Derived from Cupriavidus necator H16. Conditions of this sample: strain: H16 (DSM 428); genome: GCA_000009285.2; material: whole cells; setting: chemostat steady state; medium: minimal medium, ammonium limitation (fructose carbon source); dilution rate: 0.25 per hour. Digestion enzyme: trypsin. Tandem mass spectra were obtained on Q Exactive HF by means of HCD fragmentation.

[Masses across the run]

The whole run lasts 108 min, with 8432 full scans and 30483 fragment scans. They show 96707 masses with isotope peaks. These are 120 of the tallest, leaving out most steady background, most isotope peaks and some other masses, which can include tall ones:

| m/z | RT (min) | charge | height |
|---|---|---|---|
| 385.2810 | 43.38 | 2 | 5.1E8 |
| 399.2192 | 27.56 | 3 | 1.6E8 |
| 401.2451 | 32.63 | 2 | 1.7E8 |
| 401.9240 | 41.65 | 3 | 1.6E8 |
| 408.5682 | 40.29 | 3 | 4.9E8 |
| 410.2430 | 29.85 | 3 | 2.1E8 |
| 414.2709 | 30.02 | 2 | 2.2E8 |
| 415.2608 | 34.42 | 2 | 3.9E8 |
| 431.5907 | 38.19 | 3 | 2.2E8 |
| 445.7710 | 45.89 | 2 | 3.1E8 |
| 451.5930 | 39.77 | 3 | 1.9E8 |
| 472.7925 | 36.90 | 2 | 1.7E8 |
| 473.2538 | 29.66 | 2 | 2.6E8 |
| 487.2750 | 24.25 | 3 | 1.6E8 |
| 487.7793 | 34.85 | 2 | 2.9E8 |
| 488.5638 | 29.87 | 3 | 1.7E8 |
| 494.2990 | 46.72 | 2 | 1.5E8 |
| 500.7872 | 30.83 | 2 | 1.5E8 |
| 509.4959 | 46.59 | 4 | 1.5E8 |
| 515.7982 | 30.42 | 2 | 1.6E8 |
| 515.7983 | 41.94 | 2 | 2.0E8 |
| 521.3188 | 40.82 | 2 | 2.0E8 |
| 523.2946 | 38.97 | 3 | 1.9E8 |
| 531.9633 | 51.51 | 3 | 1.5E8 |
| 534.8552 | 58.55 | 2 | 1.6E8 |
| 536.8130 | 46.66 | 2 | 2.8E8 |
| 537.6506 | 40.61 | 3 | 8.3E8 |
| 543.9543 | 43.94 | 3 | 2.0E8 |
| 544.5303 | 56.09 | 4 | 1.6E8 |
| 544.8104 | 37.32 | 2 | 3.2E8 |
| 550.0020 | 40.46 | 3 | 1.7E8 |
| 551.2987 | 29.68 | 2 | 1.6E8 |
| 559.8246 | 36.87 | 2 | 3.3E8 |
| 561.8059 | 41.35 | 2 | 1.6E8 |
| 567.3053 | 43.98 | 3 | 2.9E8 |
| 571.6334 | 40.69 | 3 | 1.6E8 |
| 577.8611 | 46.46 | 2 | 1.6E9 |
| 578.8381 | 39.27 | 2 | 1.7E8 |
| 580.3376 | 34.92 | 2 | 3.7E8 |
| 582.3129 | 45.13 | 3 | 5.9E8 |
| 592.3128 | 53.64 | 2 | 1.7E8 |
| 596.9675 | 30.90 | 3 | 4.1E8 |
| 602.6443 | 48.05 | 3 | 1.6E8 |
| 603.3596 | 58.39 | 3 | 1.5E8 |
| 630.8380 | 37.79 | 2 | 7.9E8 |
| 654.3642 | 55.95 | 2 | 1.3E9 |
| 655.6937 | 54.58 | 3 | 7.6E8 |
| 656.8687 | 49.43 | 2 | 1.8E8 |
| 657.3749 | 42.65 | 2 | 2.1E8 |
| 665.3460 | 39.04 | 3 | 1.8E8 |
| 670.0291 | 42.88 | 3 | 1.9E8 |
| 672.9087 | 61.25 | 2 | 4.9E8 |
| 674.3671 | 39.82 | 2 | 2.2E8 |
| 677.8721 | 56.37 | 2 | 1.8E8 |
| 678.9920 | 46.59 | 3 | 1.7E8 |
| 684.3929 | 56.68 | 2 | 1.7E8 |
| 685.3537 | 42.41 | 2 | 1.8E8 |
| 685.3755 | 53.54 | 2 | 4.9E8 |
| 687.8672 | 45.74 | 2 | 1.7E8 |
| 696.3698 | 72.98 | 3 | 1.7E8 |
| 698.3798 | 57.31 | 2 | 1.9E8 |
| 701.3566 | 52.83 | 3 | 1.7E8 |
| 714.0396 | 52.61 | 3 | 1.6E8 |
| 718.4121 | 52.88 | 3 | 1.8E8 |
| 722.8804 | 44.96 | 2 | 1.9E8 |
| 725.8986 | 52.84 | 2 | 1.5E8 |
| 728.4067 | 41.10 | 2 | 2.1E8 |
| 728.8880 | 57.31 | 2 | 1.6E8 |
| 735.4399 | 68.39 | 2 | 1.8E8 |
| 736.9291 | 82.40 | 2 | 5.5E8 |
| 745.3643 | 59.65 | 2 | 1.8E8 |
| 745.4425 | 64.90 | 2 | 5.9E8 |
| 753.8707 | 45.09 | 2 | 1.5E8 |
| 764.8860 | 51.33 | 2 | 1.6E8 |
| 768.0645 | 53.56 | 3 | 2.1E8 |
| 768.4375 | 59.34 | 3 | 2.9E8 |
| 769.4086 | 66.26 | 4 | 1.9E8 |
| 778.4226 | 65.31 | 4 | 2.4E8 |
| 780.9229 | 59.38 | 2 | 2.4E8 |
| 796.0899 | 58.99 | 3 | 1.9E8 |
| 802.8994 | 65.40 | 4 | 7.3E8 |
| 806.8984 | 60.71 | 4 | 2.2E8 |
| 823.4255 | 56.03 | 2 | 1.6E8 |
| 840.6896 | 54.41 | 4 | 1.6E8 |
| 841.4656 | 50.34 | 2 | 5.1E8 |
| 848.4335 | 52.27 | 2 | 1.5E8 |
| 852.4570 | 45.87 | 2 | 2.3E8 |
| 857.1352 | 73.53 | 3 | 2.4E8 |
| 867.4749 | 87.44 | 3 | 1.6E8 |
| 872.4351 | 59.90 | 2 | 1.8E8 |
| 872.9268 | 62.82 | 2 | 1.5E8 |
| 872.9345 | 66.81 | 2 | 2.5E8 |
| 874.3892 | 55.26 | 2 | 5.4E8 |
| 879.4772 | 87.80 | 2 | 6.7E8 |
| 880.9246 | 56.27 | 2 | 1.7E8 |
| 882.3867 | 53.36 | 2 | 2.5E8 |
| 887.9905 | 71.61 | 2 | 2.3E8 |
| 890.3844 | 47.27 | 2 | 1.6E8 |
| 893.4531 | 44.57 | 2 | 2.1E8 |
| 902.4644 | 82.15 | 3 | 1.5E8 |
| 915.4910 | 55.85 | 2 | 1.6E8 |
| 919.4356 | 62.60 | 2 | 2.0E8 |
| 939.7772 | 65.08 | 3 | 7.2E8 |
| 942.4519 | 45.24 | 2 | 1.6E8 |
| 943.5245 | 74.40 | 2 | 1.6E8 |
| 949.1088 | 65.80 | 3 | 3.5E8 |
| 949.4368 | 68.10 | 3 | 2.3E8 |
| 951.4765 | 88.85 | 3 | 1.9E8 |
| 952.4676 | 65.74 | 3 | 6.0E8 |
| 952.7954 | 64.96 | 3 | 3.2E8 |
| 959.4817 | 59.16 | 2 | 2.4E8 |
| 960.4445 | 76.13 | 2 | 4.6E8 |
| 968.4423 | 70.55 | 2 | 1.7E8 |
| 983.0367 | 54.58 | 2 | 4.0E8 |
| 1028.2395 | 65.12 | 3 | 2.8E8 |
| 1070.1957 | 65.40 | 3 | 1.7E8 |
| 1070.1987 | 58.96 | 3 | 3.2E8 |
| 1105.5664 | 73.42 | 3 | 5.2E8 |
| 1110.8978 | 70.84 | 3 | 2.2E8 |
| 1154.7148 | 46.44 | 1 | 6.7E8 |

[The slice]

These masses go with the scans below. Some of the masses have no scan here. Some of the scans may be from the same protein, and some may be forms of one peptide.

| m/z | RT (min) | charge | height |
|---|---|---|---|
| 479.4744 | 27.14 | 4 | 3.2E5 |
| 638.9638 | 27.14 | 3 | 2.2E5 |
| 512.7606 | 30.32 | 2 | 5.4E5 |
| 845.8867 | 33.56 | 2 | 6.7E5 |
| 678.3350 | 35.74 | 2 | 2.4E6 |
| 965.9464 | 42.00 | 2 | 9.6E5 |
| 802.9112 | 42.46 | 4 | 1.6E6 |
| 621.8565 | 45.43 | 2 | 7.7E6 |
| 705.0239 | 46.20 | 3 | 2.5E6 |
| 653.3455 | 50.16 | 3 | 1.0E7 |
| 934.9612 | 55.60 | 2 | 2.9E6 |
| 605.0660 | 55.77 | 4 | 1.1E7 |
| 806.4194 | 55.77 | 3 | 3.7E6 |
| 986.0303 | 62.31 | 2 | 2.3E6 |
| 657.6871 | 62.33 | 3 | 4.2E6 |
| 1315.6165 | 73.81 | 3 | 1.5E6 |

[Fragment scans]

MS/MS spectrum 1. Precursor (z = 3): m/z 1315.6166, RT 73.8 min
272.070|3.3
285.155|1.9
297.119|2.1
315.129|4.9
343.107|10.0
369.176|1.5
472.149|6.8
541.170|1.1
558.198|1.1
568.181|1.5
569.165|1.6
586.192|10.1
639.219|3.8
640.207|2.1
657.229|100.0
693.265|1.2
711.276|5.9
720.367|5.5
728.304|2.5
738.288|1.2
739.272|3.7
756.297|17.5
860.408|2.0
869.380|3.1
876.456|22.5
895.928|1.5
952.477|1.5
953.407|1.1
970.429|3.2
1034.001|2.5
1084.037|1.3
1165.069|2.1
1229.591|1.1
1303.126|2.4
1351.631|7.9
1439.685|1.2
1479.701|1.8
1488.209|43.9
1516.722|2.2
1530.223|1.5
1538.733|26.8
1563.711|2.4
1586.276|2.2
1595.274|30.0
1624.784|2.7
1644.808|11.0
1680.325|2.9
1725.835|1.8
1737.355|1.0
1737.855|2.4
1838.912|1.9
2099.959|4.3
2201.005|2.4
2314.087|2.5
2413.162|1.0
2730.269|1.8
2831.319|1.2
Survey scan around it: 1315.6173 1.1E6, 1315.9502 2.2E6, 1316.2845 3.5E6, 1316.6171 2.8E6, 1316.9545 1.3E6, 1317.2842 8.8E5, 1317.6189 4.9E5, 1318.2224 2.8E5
Top candidate: [Gln->pyro-Glu]-QC[Carbamidomethyl]AENAVLTPC[Carbamidomethyl]IFEYVYLARPDSC[Carbamidomethyl]IDGVPVYDAR - very strong, 99%
Fragment matches: 272.070 [b2], 285.155 [int(NAV)], 297.119 [int(AEN-H2O)], 315.129 [int(AEN)], 343.107 [b3], 369.176 [int(DGVP)], 472.149 [b4], 558.198 [a5], 568.181 [b5-H2O], 569.165 [b5-NH3], 586.192 [b5], 639.219 [b6-H2O], 640.207 [b6-NH3], 657.229 [b6], 720.367 [y6], 728.304 [a7], 738.288 [b7-H2O], 739.272 [b7-NH3], 756.297 [b7], 860.408 [y15++], 869.380 [b8], 876.456 [y8], 895.928 [y16++], 952.477 [y17++], 953.407 [b9-NH3], 970.429 [b9], 1034.001 [y18++], 1165.069 [y20++], 1229.591 [y21++], 1303.126 [y22++], 1351.631 [y12], 1439.685 [y24++], 1479.701 [y25-NH3++], 1488.209 [y25++], 1530.223 [y26-NH3++], 1538.733 [y26++], 1563.711 [y14], 1586.276 [y27-H2O++], 1595.274 [y27++], 1644.808 [y28++], 1680.325 [y29++], 1737.355 [y30++], 1737.855 [y30++ isotope]

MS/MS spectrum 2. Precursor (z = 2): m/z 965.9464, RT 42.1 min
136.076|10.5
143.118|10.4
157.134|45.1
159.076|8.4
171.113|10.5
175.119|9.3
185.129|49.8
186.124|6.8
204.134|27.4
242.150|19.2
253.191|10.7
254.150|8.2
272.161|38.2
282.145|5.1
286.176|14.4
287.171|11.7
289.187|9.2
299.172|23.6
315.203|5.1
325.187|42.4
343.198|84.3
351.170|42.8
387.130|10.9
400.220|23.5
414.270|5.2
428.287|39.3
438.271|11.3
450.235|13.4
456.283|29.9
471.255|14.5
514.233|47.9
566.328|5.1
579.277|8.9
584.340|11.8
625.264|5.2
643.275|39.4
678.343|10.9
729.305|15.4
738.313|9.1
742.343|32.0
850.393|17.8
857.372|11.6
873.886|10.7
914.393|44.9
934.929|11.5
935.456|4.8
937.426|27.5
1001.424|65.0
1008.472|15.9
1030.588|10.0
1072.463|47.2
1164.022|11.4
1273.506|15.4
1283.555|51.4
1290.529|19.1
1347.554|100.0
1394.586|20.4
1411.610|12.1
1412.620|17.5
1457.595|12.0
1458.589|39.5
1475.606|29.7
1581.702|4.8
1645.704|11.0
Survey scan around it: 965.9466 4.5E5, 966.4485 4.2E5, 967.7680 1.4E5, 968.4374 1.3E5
Top candidate: AITGLQGW[Dioxidation]ASGDVEYM[Oxidation]GK - strong, 90%
Fragment matches: 136.076 [imm(Y)], 143.118 [int(GL-CO)], 157.134 [a2], 159.076 [int(TG)], 171.113 [int(GL)], 185.129 [b2], 186.124 [y2-H2O], 204.134 [y2], 242.150 [int(LQ)], 254.150 [int(ITG-H2O)], 272.161 [int(ITG)], 286.176 [b3], 287.171 [y3-CH4SO], 299.172 [int(GLQ)], 315.203 [a4], 325.187 [b4-H2O], 343.198 [b4], 351.170 [y3], 400.220 [int(TGLQ)], 428.287 [a5], 438.271 [b5-H2O], 450.235 [y4-CH4SO], 456.283 [b5], 514.233 [y4], 566.328 [b6-H2O], 579.277 [y5-CH4SO], 584.340 [b6], 625.264 [y5-H2O], 643.275 [y5], 678.343 [y6-CH4SO], 729.305 [y13-H2O++], 738.313 [y13++], 742.343 [y6], 850.393 [y8-CH4SO], 857.372 [y7], 873.886 [y16++], 914.393 [y8], 937.426 [y9-CH4SO], 1001.424 [y9], 1072.463 [y10], 1273.506 [y11-NH3], 1283.555 [y12-CH4SO], 1290.529 [y11], 1347.554 [y12], 1411.610 [y13-CH4SO], 1412.620 [y13-CH4SO isotope], 1457.595 [y13-H2O], 1458.589 [y13-NH3], 1475.606 [y13], 1645.704 [y15]

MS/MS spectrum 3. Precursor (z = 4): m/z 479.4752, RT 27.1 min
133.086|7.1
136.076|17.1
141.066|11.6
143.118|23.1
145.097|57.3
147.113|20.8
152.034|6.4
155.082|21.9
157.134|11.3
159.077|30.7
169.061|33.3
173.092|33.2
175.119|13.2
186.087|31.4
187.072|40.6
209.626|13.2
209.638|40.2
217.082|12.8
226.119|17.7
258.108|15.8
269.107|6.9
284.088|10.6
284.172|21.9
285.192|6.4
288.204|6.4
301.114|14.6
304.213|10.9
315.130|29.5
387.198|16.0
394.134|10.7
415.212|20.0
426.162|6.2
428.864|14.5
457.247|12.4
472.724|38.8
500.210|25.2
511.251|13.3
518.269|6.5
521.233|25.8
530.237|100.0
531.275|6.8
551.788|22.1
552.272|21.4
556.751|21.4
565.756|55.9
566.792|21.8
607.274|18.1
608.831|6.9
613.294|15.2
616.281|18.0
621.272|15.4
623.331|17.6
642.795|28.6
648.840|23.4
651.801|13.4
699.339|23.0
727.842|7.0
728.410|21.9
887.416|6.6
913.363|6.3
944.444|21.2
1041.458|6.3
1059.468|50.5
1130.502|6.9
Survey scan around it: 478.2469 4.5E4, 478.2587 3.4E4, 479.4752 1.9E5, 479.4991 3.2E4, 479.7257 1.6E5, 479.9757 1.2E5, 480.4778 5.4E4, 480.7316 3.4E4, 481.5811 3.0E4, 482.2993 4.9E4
Top candidate: GQDAAGIATAN[Deamidated]GSTFHMHK - very strong, 99%
Fragment matches: 145.097 [int(AT-CO)], 147.113 [y1], 155.082 [int(AT-H2O)], 159.077 [int(DA-CO)], 169.061 [b2-NH3], 173.092 [int(AT)], 186.087 [b2], 187.072 [int(DA)], 258.108 [int(DAA)], 269.107 [int(HM)], 284.088 [b3-NH3], 284.172 [y2], 301.114 [b3], 315.130 [int(QDA)], 415.212 [y3], 426.162 [b5-NH3], 472.724 [y8++], 500.210 [b6], 521.233 [y9-H2O++], 530.237 [y9++], 552.272 [y4], 556.751 [y10-H2O++], 565.756 [y10++], 607.274 [y11-H2O++], 613.294 [b7], 616.281 [y11++], 642.795 [y12-H2O++], 651.801 [y12++], 699.339 [y5], 727.842 [y14-H2O++], 887.416 [y7], 944.444 [y8], 1041.458 [y9-H2O], 1059.468 [y9], 1130.502 [y10]

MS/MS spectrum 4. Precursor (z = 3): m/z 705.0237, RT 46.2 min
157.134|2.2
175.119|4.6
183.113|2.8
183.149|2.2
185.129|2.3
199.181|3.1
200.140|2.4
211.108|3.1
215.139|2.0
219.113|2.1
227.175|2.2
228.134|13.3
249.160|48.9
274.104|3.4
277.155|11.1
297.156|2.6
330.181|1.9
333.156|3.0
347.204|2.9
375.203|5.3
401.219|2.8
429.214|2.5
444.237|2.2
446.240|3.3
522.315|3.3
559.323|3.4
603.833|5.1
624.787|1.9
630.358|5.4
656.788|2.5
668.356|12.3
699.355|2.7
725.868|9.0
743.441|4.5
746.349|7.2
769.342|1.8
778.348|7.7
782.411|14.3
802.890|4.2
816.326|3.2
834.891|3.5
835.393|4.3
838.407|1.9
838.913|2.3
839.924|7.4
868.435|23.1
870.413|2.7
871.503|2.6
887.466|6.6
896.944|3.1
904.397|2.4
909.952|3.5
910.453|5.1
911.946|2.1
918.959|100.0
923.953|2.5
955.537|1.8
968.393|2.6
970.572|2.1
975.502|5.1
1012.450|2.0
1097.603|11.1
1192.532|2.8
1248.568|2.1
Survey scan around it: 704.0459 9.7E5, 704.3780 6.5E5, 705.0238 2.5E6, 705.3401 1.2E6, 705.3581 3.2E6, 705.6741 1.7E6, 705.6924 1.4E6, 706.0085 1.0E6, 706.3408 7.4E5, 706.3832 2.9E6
Top candidate: YITGDIDEAYLNRLETAR - very strong, 99%
Fragment matches: 175.119 [y1], 200.140 [int(LN-CO)], 215.139 [int(IT)], 228.134 [int(LN)], 249.160 [a2], 274.104 [int(TGD)], 277.155 [b2], 330.181 [y3-NH3], 347.204 [y3], 603.833 [y10++], 668.356 [y11++], 699.355 [parent-NH3+++], 725.868 [y12++], 782.411 [y13++], 839.924 [y14++], 868.435 [y15++], 909.952 [y16-H2O++], 910.453 [y16-NH3++], 918.959 [y16++], 955.537 [y8-NH3], 975.502 [y17++]

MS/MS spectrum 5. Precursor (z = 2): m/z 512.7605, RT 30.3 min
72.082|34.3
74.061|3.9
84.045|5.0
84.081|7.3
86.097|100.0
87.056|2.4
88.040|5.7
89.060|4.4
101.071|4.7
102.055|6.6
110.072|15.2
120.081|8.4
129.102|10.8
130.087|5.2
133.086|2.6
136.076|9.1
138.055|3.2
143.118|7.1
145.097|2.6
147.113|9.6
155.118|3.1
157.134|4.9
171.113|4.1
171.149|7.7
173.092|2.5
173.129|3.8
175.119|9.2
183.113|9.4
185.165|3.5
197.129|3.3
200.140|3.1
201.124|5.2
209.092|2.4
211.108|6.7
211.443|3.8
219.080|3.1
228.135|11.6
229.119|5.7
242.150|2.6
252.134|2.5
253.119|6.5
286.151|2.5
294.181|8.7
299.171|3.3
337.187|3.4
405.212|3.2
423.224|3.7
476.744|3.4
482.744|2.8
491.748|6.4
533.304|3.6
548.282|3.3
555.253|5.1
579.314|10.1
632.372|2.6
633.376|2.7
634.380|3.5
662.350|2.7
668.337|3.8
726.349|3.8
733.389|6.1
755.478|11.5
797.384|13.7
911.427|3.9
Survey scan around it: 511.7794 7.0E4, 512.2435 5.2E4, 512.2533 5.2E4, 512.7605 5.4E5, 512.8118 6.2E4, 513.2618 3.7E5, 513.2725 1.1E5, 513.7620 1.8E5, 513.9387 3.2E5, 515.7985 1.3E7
Top candidate: LNAM[Oxidation]GVEFK - very strong, 99%
Fragment matches: 72.082 [imm(V)], 84.045 [imm(E-H2O)], 84.081 [imm(K-NH3)], 86.097 [imm(L/I)], 87.056 [imm(N)], 102.055 [imm(E)], 120.081 [imm(F)], 129.102 [y1-H2O], 130.087 [y1-NH3], 147.113 [y1], 200.140 [a2], 201.124 [int(VE-CO)], 211.108 [b2-NH3], 219.080 [int(AM[Oxidation])], 228.135 [b2], 229.119 [int(VE)], 294.181 [y2], 299.171 [b3], 405.212 [y3-H2O], 423.224 [y3], 579.314 [y5], 662.350 [y6-CH4SO], 726.349 [y6], 733.389 [y7-CH4SO], 797.384 [y7], 911.427 [y8]

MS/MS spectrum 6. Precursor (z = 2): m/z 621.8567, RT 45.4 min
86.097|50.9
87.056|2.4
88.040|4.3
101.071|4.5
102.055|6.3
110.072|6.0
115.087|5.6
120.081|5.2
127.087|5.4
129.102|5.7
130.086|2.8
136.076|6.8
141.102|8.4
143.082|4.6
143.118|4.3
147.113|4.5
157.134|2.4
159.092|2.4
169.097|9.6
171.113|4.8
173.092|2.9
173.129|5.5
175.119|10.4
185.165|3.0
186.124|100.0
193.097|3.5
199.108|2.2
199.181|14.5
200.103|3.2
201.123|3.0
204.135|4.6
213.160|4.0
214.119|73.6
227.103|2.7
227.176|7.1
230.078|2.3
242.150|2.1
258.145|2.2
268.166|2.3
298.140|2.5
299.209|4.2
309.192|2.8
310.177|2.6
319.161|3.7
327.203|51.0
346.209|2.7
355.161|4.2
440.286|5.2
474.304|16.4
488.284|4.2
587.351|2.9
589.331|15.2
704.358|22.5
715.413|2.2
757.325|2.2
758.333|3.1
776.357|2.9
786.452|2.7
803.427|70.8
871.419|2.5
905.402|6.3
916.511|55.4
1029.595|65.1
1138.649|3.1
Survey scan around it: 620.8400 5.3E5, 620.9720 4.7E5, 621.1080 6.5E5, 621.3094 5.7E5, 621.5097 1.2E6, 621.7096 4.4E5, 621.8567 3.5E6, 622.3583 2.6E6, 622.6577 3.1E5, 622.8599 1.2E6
Top candidate: NVLIVDDSIVR - very strong, 99%
Fragment matches: 86.097 [imm(L/I)], 87.056 [a1], 88.040 [imm(D)], 173.129 [int(SI-CO)], 175.119 [y1], 185.165 [int(VL-CO)], 186.124 [a2], 199.181 [int(LI-CO)], 201.123 [int(SI)], 213.160 [int(VL)], 214.119 [b2], 227.176 [int(LI)], 299.209 [a3], 309.192 [b3-H2O], 310.177 [b3-NH3], 327.203 [b3], 440.286 [b4], 474.304 [y4], 589.331 [y5], 704.358 [y6], 803.427 [y7], 916.511 [y8], 1029.595 [y9]
Apparently also in the isolation window: KQDDFAAEVAAQVAAAQK [z=3] - 147.113 [y1], 346.209 [y3], 488.284 [y5], 587.351 [y6], 715.413 [y7], 776.357 [b7], 786.452 [y8], 905.402 [b8]

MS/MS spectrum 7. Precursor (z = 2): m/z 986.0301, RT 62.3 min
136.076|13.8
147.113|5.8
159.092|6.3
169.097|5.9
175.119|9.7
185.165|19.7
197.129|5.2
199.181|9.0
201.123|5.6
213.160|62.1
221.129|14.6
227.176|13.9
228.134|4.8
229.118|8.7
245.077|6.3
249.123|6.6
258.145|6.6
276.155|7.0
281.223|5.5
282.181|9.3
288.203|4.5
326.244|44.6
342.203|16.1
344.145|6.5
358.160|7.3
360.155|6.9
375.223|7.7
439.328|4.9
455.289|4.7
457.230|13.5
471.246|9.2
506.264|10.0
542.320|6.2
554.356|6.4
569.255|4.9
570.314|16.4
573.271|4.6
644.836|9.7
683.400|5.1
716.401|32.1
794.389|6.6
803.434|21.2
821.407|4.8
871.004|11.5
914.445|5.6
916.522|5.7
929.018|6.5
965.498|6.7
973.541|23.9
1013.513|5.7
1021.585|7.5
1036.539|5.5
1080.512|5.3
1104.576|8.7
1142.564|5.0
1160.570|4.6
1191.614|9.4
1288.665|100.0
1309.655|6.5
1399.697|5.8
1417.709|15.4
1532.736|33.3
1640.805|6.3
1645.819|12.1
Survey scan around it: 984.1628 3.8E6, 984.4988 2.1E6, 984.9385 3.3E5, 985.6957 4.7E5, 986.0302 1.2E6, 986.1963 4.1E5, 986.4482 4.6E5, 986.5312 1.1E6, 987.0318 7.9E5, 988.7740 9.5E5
Top candidate: VLLLDEPSMGLSPIMVEK - very strong, 99%
Fragment matches: 147.113 [y1], 185.165 [a2], 199.181 [int(LL-CO)], 201.123 [int(LS)], 213.160 [b2], 227.176 [int(LL)], 229.118 [int(LD)], 245.077 [int(DE)], 258.145 [y2-H2O], 276.155 [y2], 326.244 [b3], 342.203 [int(LLD)], 358.160 [int(LDE)], 375.223 [y3], 439.328 [b4], 455.289 [int(LLLD)], 471.246 [int(LLDE)], 506.264 [y4], 554.356 [b5], 573.271 [int(PSMGLS)], 644.836 [y12++], 683.400 [b6], 716.401 [y6], 803.434 [y7], 916.522 [y8], 973.541 [y9], 1104.576 [y10], 1191.614 [y11], 1288.665 [y12], 1399.697 [y13-H2O], 1417.709 [y13], 1532.736 [y14], 1645.819 [y15]

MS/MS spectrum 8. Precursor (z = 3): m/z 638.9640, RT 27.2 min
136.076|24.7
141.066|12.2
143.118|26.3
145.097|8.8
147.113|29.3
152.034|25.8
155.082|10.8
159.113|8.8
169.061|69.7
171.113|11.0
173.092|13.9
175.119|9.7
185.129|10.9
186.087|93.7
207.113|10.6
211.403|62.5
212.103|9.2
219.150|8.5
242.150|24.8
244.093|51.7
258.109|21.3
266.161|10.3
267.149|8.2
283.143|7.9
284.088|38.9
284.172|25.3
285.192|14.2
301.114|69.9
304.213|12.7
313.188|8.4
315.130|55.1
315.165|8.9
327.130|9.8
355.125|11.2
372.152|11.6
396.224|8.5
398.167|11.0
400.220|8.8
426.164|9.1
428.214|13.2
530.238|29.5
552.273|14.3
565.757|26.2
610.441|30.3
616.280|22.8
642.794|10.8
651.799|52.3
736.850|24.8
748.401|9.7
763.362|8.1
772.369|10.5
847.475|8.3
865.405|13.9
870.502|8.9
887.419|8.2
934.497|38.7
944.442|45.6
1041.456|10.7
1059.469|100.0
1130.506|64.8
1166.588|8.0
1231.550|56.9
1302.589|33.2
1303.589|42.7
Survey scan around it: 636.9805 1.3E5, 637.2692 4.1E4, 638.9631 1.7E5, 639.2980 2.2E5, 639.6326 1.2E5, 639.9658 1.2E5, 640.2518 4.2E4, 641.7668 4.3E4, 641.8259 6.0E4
Same neutral mass as scan 3, in a different charge state and at about the same time. Recurring here: that scan's y7, y8, y9, y9++, y10, y10++, y11++ and y12++.
Top candidate: GQDAAGIATAN[Deamidated]GSTFHMHK - very strong, 99%
Fragment matches: 143.118 [int(GI-CO)], 145.097 [int(AT-CO)], 147.113 [y1], 155.082 [int(AT-H2O)], 169.061 [b2-NH3], 171.113 [int(GI)], 173.092 [int(AT)], 185.129 [int(IA)], 186.087 [b2], 242.150 [int(AGI)], 244.093 [int(QD)], 258.109 [int(DAA)], 266.161 [y2-H2O], 284.088 [b3-NH3], 284.172 [y2], 301.114 [b3], 313.188 [int(AAGI)], 315.130 [int(QDA)], 355.125 [b4-NH3], 372.152 [b4], 426.164 [b5-NH3], 530.238 [y9++], 552.273 [y4], 565.757 [y10++], 616.280 [y11++], 642.794 [y12-H2O++], 651.799 [y12++], 736.850 [y14++], 763.362 [y15-H2O++], 772.369 [y15++], 865.405 [y17++], 887.419 [y7], 944.442 [y8], 1041.456 [y9-H2O], 1059.469 [y9], 1130.506 [y10], 1231.550 [y11], 1302.589 [y12], 1303.589 [y12 isotope]

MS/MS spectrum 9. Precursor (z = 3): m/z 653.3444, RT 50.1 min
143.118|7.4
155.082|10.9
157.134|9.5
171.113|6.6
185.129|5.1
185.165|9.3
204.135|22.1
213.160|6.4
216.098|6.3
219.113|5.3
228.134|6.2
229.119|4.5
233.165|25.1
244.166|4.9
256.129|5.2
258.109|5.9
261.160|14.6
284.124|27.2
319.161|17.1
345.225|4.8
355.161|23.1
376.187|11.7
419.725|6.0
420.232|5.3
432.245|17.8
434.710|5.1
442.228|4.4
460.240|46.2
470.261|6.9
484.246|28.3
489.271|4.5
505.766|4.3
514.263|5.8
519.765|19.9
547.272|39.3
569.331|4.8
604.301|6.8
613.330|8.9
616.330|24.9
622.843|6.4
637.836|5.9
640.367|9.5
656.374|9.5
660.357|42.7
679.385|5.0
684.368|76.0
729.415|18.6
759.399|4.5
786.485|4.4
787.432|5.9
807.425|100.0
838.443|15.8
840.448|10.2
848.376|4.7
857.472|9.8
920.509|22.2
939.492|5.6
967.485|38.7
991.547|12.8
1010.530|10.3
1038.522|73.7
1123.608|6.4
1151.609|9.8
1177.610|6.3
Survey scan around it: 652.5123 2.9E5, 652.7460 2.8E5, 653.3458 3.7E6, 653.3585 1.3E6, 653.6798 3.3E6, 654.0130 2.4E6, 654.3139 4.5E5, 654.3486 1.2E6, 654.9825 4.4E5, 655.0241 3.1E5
Top candidate: LERDVAPGEAIFIDLDGK - very strong, 99%
Fragment matches: 143.118 [int(VA-CO)], 155.082 [int(PG)], 157.134 [int(AI-CO)], 171.113 [int(VA)], 185.129 [int(AI)], 204.135 [y2], 229.119 [int(ID)], 233.165 [int(IF-CO)], 258.109 [int(GEA)], 261.160 [int(IF)], 284.124 [int(PGE)], 319.161 [y3], 355.161 [int(APGE)], 376.187 [int(FID)], 419.725 [b8++], 432.245 [y4], 484.246 [b9++], 489.271 [int(IFID)], 514.263 [b4], 519.765 [b10++], 547.272 [y5], 613.330 [b5], 637.836 [y12++], 656.374 [a6], 660.357 [y6], 684.368 [b6], 807.425 [y7], 838.443 [b8], 920.509 [y8], 939.492 [a9], 967.485 [b9], 991.547 [y9], 1010.530 [a10], 1038.522 [b10], 1123.608 [a11], 1151.609 [b11], 1177.610 [y11]

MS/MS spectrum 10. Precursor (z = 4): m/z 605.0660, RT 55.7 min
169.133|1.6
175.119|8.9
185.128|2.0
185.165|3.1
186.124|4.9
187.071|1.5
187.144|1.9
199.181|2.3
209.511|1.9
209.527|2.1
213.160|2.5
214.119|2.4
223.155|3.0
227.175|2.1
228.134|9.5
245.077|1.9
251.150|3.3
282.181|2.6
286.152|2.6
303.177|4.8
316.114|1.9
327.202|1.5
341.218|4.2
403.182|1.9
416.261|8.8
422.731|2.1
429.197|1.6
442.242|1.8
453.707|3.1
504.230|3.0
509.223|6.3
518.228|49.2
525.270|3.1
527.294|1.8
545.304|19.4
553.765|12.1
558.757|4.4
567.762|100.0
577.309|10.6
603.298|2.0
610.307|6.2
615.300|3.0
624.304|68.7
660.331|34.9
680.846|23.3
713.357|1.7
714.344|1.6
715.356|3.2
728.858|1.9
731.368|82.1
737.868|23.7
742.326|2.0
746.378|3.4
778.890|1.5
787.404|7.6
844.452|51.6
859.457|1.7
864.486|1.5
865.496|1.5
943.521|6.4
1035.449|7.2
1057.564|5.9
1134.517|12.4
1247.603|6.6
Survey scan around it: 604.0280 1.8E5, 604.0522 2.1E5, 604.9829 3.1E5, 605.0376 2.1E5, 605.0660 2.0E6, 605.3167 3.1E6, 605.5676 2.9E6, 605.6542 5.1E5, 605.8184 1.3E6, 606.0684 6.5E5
Top candidate: HINTHSDTEVLLNVLADELQR - very strong, 99%
Fragment matches: 175.119 [y1], 185.128 [int(LA)], 185.165 [int(VL-CO)], 186.124 [int(NV-CO)], 187.071 [int(AD)], 199.181 [int(LL-CO)], 213.160 [int(VL)], 214.119 [int(NV)], 223.155 [a2], 227.175 [int(LL)], 228.134 [int(IN)], 245.077 [int(DE)], 251.150 [b2], 286.152 [y2-NH3], 303.177 [y2], 316.114 [int(ADE)], 327.202 [int(LNV)], 341.218 [int(LLN)], 403.182 [b7++], 416.261 [y3], 422.731 [y7++], 429.197 [int(LADE)], 453.707 [b8++], 509.223 [b9-H2O++], 518.228 [b9++], 525.270 [b14+++], 527.294 [y4-H2O], 545.304 [y4], 558.757 [b10-H2O++], 567.762 [b10++], 577.309 [y10-NH3++], 603.298 [b5], 615.300 [b11-H2O++], 624.304 [b11++], 660.331 [y5], 680.846 [b12++], 713.357 [y6-H2O], 714.344 [y6-NH3], 728.858 [b13-H2O++], 731.368 [y6], 737.868 [b13++], 778.890 [b14-NH3++], 787.404 [b14++], 844.452 [y7], 943.521 [y8], 1035.449 [b9], 1057.564 [y9], 1134.517 [b10], 1247.603 [b11]

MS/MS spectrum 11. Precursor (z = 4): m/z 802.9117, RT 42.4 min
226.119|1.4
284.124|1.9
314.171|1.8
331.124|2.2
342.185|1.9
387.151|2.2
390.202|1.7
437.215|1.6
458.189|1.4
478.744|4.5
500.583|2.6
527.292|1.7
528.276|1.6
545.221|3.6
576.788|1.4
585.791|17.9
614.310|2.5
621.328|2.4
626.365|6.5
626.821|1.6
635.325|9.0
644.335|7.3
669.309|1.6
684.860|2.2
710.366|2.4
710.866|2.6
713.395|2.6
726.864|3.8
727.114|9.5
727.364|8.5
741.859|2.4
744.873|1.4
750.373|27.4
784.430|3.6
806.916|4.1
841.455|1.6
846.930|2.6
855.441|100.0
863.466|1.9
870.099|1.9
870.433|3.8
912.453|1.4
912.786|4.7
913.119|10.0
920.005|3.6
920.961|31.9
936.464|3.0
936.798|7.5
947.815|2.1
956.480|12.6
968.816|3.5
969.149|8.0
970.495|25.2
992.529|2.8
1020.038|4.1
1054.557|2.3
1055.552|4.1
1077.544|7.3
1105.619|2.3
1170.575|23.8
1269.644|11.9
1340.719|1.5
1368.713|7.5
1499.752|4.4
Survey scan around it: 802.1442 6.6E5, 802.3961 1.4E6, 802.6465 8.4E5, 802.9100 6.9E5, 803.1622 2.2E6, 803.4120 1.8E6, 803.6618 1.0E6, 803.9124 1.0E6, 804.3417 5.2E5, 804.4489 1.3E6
Top candidate: IRQEVSAGDVDVVMPIPDSSRPAAMQVANR - strong, 90%
Fragment matches: 314.171 [int(VDV)], 331.124 [int(SAGD)], 342.185 [int(MPI)], 387.151 [int(GDVD)], 478.744 [b9++], 500.583 [y14+++], 527.292 [b4], 528.276 [b10++], 576.788 [b11-H2O++], 585.791 [b11++], 614.310 [y17+++], 626.365 [b5], 635.325 [b12++], 644.335 [y12++], 684.860 [b13++], 713.395 [b6], 750.373 [b14++], 784.430 [b7], 806.916 [y15++], 841.455 [b8], 846.930 [b16-NH3++], 855.441 [b16++], 912.453 [y17-NH3++], 920.961 [y17++], 956.480 [b9], 970.495 [y18++], 1020.038 [y19++], 1055.552 [b10], 1077.544 [y20++], 1170.575 [b11], 1269.644 [b12], 1340.719 [a13], 1368.713 [b13], 1499.752 [b14]

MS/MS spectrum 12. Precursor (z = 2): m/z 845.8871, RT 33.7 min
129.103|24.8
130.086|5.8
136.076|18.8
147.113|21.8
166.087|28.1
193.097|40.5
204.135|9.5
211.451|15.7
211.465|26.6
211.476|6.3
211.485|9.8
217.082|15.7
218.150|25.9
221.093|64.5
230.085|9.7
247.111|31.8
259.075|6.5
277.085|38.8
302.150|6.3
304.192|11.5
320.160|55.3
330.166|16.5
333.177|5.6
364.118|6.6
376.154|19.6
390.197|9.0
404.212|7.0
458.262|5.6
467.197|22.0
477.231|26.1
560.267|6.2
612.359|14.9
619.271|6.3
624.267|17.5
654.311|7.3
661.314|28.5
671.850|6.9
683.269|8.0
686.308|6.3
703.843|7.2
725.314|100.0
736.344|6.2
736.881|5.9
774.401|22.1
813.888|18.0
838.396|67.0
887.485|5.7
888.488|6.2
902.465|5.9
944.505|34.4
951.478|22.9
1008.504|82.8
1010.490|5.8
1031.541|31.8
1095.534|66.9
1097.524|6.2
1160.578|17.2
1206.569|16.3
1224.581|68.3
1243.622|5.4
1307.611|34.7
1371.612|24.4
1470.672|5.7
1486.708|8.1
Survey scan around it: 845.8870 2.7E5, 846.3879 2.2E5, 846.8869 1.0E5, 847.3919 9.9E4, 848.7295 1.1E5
Top candidate: GYVM[Oxidation]ESGLITM[Oxidation]SGDAK - very strong, 99%
Fragment matches: 129.103 [y1-H2O], 130.086 [y1-NH3], 136.076 [imm(Y)], 147.113 [y1], 193.097 [a2], 217.082 [int(ES)], 218.150 [y2], 221.093 [b2], 247.111 [int(VM[Oxidation])], 259.075 [int(M[Oxidation]E-H2O)], 277.085 [int(M[Oxidation]E)], 302.150 [b3-H2O], 320.160 [b3], 333.177 [y3], 364.118 [int(M[Oxidation]ES)], 376.154 [int(VM[Oxidation]E)], 390.197 [y4], 467.197 [b4], 477.231 [y5], 560.267 [y6-CH4SO], 619.271 [b6-CH4SO], 624.267 [y6], 654.311 [y13-CH4SO++], 661.314 [y7-CH4SO], 683.269 [b6], 686.308 [y13++], 725.314 [y7], 774.401 [y8-CH4SO], 813.888 [parent-CH4SO++], 838.396 [y8], 887.485 [y9-CH4SO], 888.488 [y9-CH4SO isotope], 902.465 [b9-CH4SO], 944.505 [y10-CH4SO], 951.478 [y9], 1008.504 [y10], 1031.541 [y11-CH4SO], 1095.534 [y11], 1160.578 [y12-CH4SO], 1206.569 [y12-H2O], 1224.581 [y12], 1307.611 [y13-CH4SO], 1371.612 [y13], 1470.672 [y14]

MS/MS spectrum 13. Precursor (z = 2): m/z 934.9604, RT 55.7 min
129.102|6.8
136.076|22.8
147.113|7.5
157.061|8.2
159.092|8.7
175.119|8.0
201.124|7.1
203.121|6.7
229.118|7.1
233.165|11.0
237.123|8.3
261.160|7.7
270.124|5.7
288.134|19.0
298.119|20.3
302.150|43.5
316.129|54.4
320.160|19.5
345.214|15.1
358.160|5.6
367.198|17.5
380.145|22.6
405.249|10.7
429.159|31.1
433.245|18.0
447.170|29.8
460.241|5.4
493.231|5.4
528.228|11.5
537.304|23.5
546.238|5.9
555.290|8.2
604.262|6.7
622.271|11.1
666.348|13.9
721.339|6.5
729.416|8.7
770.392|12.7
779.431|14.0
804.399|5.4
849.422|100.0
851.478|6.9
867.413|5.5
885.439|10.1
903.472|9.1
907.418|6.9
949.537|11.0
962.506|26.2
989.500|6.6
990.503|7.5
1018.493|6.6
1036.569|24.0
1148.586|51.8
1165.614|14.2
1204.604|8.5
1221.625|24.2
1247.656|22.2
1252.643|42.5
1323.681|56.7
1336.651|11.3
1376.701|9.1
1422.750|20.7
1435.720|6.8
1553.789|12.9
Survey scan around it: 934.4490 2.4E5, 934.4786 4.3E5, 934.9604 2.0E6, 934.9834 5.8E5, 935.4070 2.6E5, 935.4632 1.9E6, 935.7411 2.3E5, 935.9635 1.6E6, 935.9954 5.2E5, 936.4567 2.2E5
Top candidate: EWMVASESVALEGIGYK - very strong, 99%
Fragment matches: 129.102 [y1-H2O], 136.076 [imm(Y)], 147.113 [y1], 159.092 [imm(W)], 288.134 [a2], 298.119 [b2-H2O], 316.129 [b2], 367.198 [y3], 429.159 [b3-H2O], 447.170 [b3], 528.228 [b4-H2O], 537.304 [y5], 546.238 [b4], 666.348 [y6], 779.431 [y7], 949.537 [y9], 1036.569 [y10], 1148.586 [y11-NH3], 1165.614 [y11], 1252.643 [y12], 1323.681 [y13], 1422.750 [y14], 1553.789 [y15]

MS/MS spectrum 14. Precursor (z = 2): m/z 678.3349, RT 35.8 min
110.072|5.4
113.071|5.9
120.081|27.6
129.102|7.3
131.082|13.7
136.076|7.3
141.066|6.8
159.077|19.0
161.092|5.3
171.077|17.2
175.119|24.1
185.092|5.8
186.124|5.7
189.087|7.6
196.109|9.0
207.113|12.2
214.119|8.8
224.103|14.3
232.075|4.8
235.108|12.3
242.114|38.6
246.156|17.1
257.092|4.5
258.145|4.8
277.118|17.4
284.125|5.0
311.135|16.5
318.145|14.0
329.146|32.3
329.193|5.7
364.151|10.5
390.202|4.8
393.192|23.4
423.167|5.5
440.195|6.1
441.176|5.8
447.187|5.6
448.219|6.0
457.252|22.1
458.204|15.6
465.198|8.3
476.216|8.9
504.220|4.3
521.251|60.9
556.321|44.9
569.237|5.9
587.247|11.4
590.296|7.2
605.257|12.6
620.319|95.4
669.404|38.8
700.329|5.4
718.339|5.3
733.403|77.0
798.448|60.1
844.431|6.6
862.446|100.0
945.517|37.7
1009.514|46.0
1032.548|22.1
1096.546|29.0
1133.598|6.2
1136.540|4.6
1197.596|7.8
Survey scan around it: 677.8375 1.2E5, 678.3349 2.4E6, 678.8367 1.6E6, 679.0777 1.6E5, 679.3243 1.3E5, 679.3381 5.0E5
Top candidate: GTTSFEIVQM[Oxidation]AR - very strong, 99%
Fragment matches: 120.081 [imm(F)], 131.082 [a2], 141.066 [b2-H2O], 159.077 [b2], 161.092 [int(TS-CO)], 171.077 [int(TS-H2O)], 175.119 [y1], 189.087 [int(TS)], 207.113 [int(SF-CO)], 235.108 [int(SF)], 242.114 [b3-H2O], 246.156 [y2], 277.118 [int(FE)], 329.146 [b4-H2O], 329.193 [y3-CH4SO], 364.151 [int(SFE)], 390.202 [int(FEI)], 393.192 [y3], 457.252 [y4-CH4SO], 465.198 [int(TSFE)], 476.216 [b5-H2O], 504.220 [y4-NH3], 521.251 [y4], 556.321 [y5-CH4SO], 590.296 [y10-H2O++], 605.257 [b6-H2O], 620.319 [y5], 669.404 [y6-CH4SO], 718.339 [b7-H2O], 733.403 [y6], 798.448 [y7-CH4SO], 844.431 [y7-H2O], 862.446 [y7], 945.517 [y8-CH4SO], 1009.514 [y8], 1032.548 [y9-CH4SO], 1096.546 [y9], 1133.598 [y10-CH4SO], 1197.596 [y10]

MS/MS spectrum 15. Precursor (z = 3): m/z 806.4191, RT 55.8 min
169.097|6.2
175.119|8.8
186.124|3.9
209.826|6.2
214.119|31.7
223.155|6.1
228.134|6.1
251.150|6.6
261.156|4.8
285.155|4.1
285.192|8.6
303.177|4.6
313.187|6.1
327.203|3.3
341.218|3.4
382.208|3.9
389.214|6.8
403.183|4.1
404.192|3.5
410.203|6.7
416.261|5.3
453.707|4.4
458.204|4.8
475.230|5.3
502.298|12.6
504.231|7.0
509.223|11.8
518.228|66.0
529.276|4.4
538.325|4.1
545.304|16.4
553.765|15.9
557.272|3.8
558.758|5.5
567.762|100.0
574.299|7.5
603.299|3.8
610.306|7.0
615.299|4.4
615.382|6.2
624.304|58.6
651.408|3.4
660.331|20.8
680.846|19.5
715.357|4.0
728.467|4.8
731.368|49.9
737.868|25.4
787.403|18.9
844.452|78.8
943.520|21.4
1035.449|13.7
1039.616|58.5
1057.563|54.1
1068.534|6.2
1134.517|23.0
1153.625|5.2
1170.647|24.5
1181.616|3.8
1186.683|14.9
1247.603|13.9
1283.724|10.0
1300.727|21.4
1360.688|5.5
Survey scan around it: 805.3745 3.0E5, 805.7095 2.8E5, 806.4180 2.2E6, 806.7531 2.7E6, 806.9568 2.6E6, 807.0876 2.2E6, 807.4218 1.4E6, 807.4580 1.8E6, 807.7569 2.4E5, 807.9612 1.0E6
The same neutral mass as scan 10, in a different charge state and at about the same time. Shared peaks include scan 10's y2, y3, y4, y5, y6, y7, y8 and y9.
Top candidate: HINTHSDTEVLLNVLADELQR - very strong, 99%
Fragment matches: 175.119 [y1], 223.155 [a2], 228.134 [int(IN)], 251.150 [b2], 303.177 [y2], 327.203 [int(LNV)], 341.218 [int(LLN)], 403.183 [b7++], 416.261 [y3], 453.707 [b8++], 509.223 [b9-H2O++], 518.228 [b9++], 545.304 [y4], 558.758 [b10-H2O++], 567.762 [b10++], 603.299 [b5], 615.299 [b11-H2O++], 624.304 [b11++], 660.331 [y5], 680.846 [b12++], 731.368 [y6], 737.868 [b13++], 787.403 [b14++], 844.452 [y7], 943.520 [y8], 1035.449 [b9], 1057.563 [y9], 1134.517 [b10], 1153.625 [y10-NH3], 1170.647 [y10], 1247.603 [b11], 1283.724 [y11], 1360.688 [b12]
Apparently also in the isolation window: AAAVNFPDVLIIQNK [z=2] - 214.119 [b3], 261.156 [y2], 313.187 [b4], 389.214 [y3], 502.298 [y4], 574.299 [b6], 615.382 [y5], 728.467 [y6], 1039.616 [y9], 1186.683 [y10], 1300.727 [y11]

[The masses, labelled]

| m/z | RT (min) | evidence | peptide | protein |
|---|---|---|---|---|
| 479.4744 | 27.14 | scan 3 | GQDAAGIATAN[Deamidated]GSTFHMHK | purF |
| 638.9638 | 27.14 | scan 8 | GQDAAGIATAN[Deamidated]GSTFHMHK | purF |
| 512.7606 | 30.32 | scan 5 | LNAM[Oxidation]GVEFK | purF |
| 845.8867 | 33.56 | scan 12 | GYVM[Oxidation]ESGLITM[Oxidation]SGDAK | livF2 |
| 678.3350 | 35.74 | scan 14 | GTTSFEIVQM[Oxidation]AR | purF |
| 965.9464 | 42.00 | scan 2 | AITGLQGW[Dioxidation]ASGDVEYM[Oxidation]GK | livF2 |
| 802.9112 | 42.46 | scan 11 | IRQEVSAGDVDVVMPIPDSSRPAAMQVANR | purF |
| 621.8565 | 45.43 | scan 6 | NVLIVDDSIVR | purF |
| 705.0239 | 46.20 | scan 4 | YITGDIDEAYLNRLETAR | purF |
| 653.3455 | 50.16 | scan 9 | LERDVAPGEAIFIDLDGK | purF |
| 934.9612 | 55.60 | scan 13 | EWMVASESVALEGIGYK | purF |
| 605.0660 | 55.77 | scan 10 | HINTHSDTEVLLNVLADELQR | purF |
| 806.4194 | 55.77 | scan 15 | HINTHSDTEVLLNVLADELQR | purF |
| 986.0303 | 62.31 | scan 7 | VLLLDEPSMGLSPIMVEK | livF2 |
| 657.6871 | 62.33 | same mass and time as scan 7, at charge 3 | VLLLDEPSMGLSPIMVEK | livF2 |
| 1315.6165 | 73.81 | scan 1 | [Gln->pyro-Glu]-QC[Carbamidomethyl]AENAVLTPC[Carbamidomethyl]IFEYVYLARPDSC[Carbamidomethyl]IDGVPVYDAR | purF |

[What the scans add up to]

- Scans 1, 3, 4, 5, 6, 8, 9, 10, 11, 13, 14 and 15: 10 peptides of Amidophosphoribosyltransferase (purF, Q0K8I2). These scans cover residues 28-46, 122-142, 204-238, 243-276, 287-316, 351-359, 362-384 and 466-483 of its 509 residues.
- Scans 2, 7 and 12: 3 peptides of ABC transporter ATP-binding protein (livF2, Q0K7C0). These scans cover residues 50-67, 159-176 and 208-223 of its 238 residues.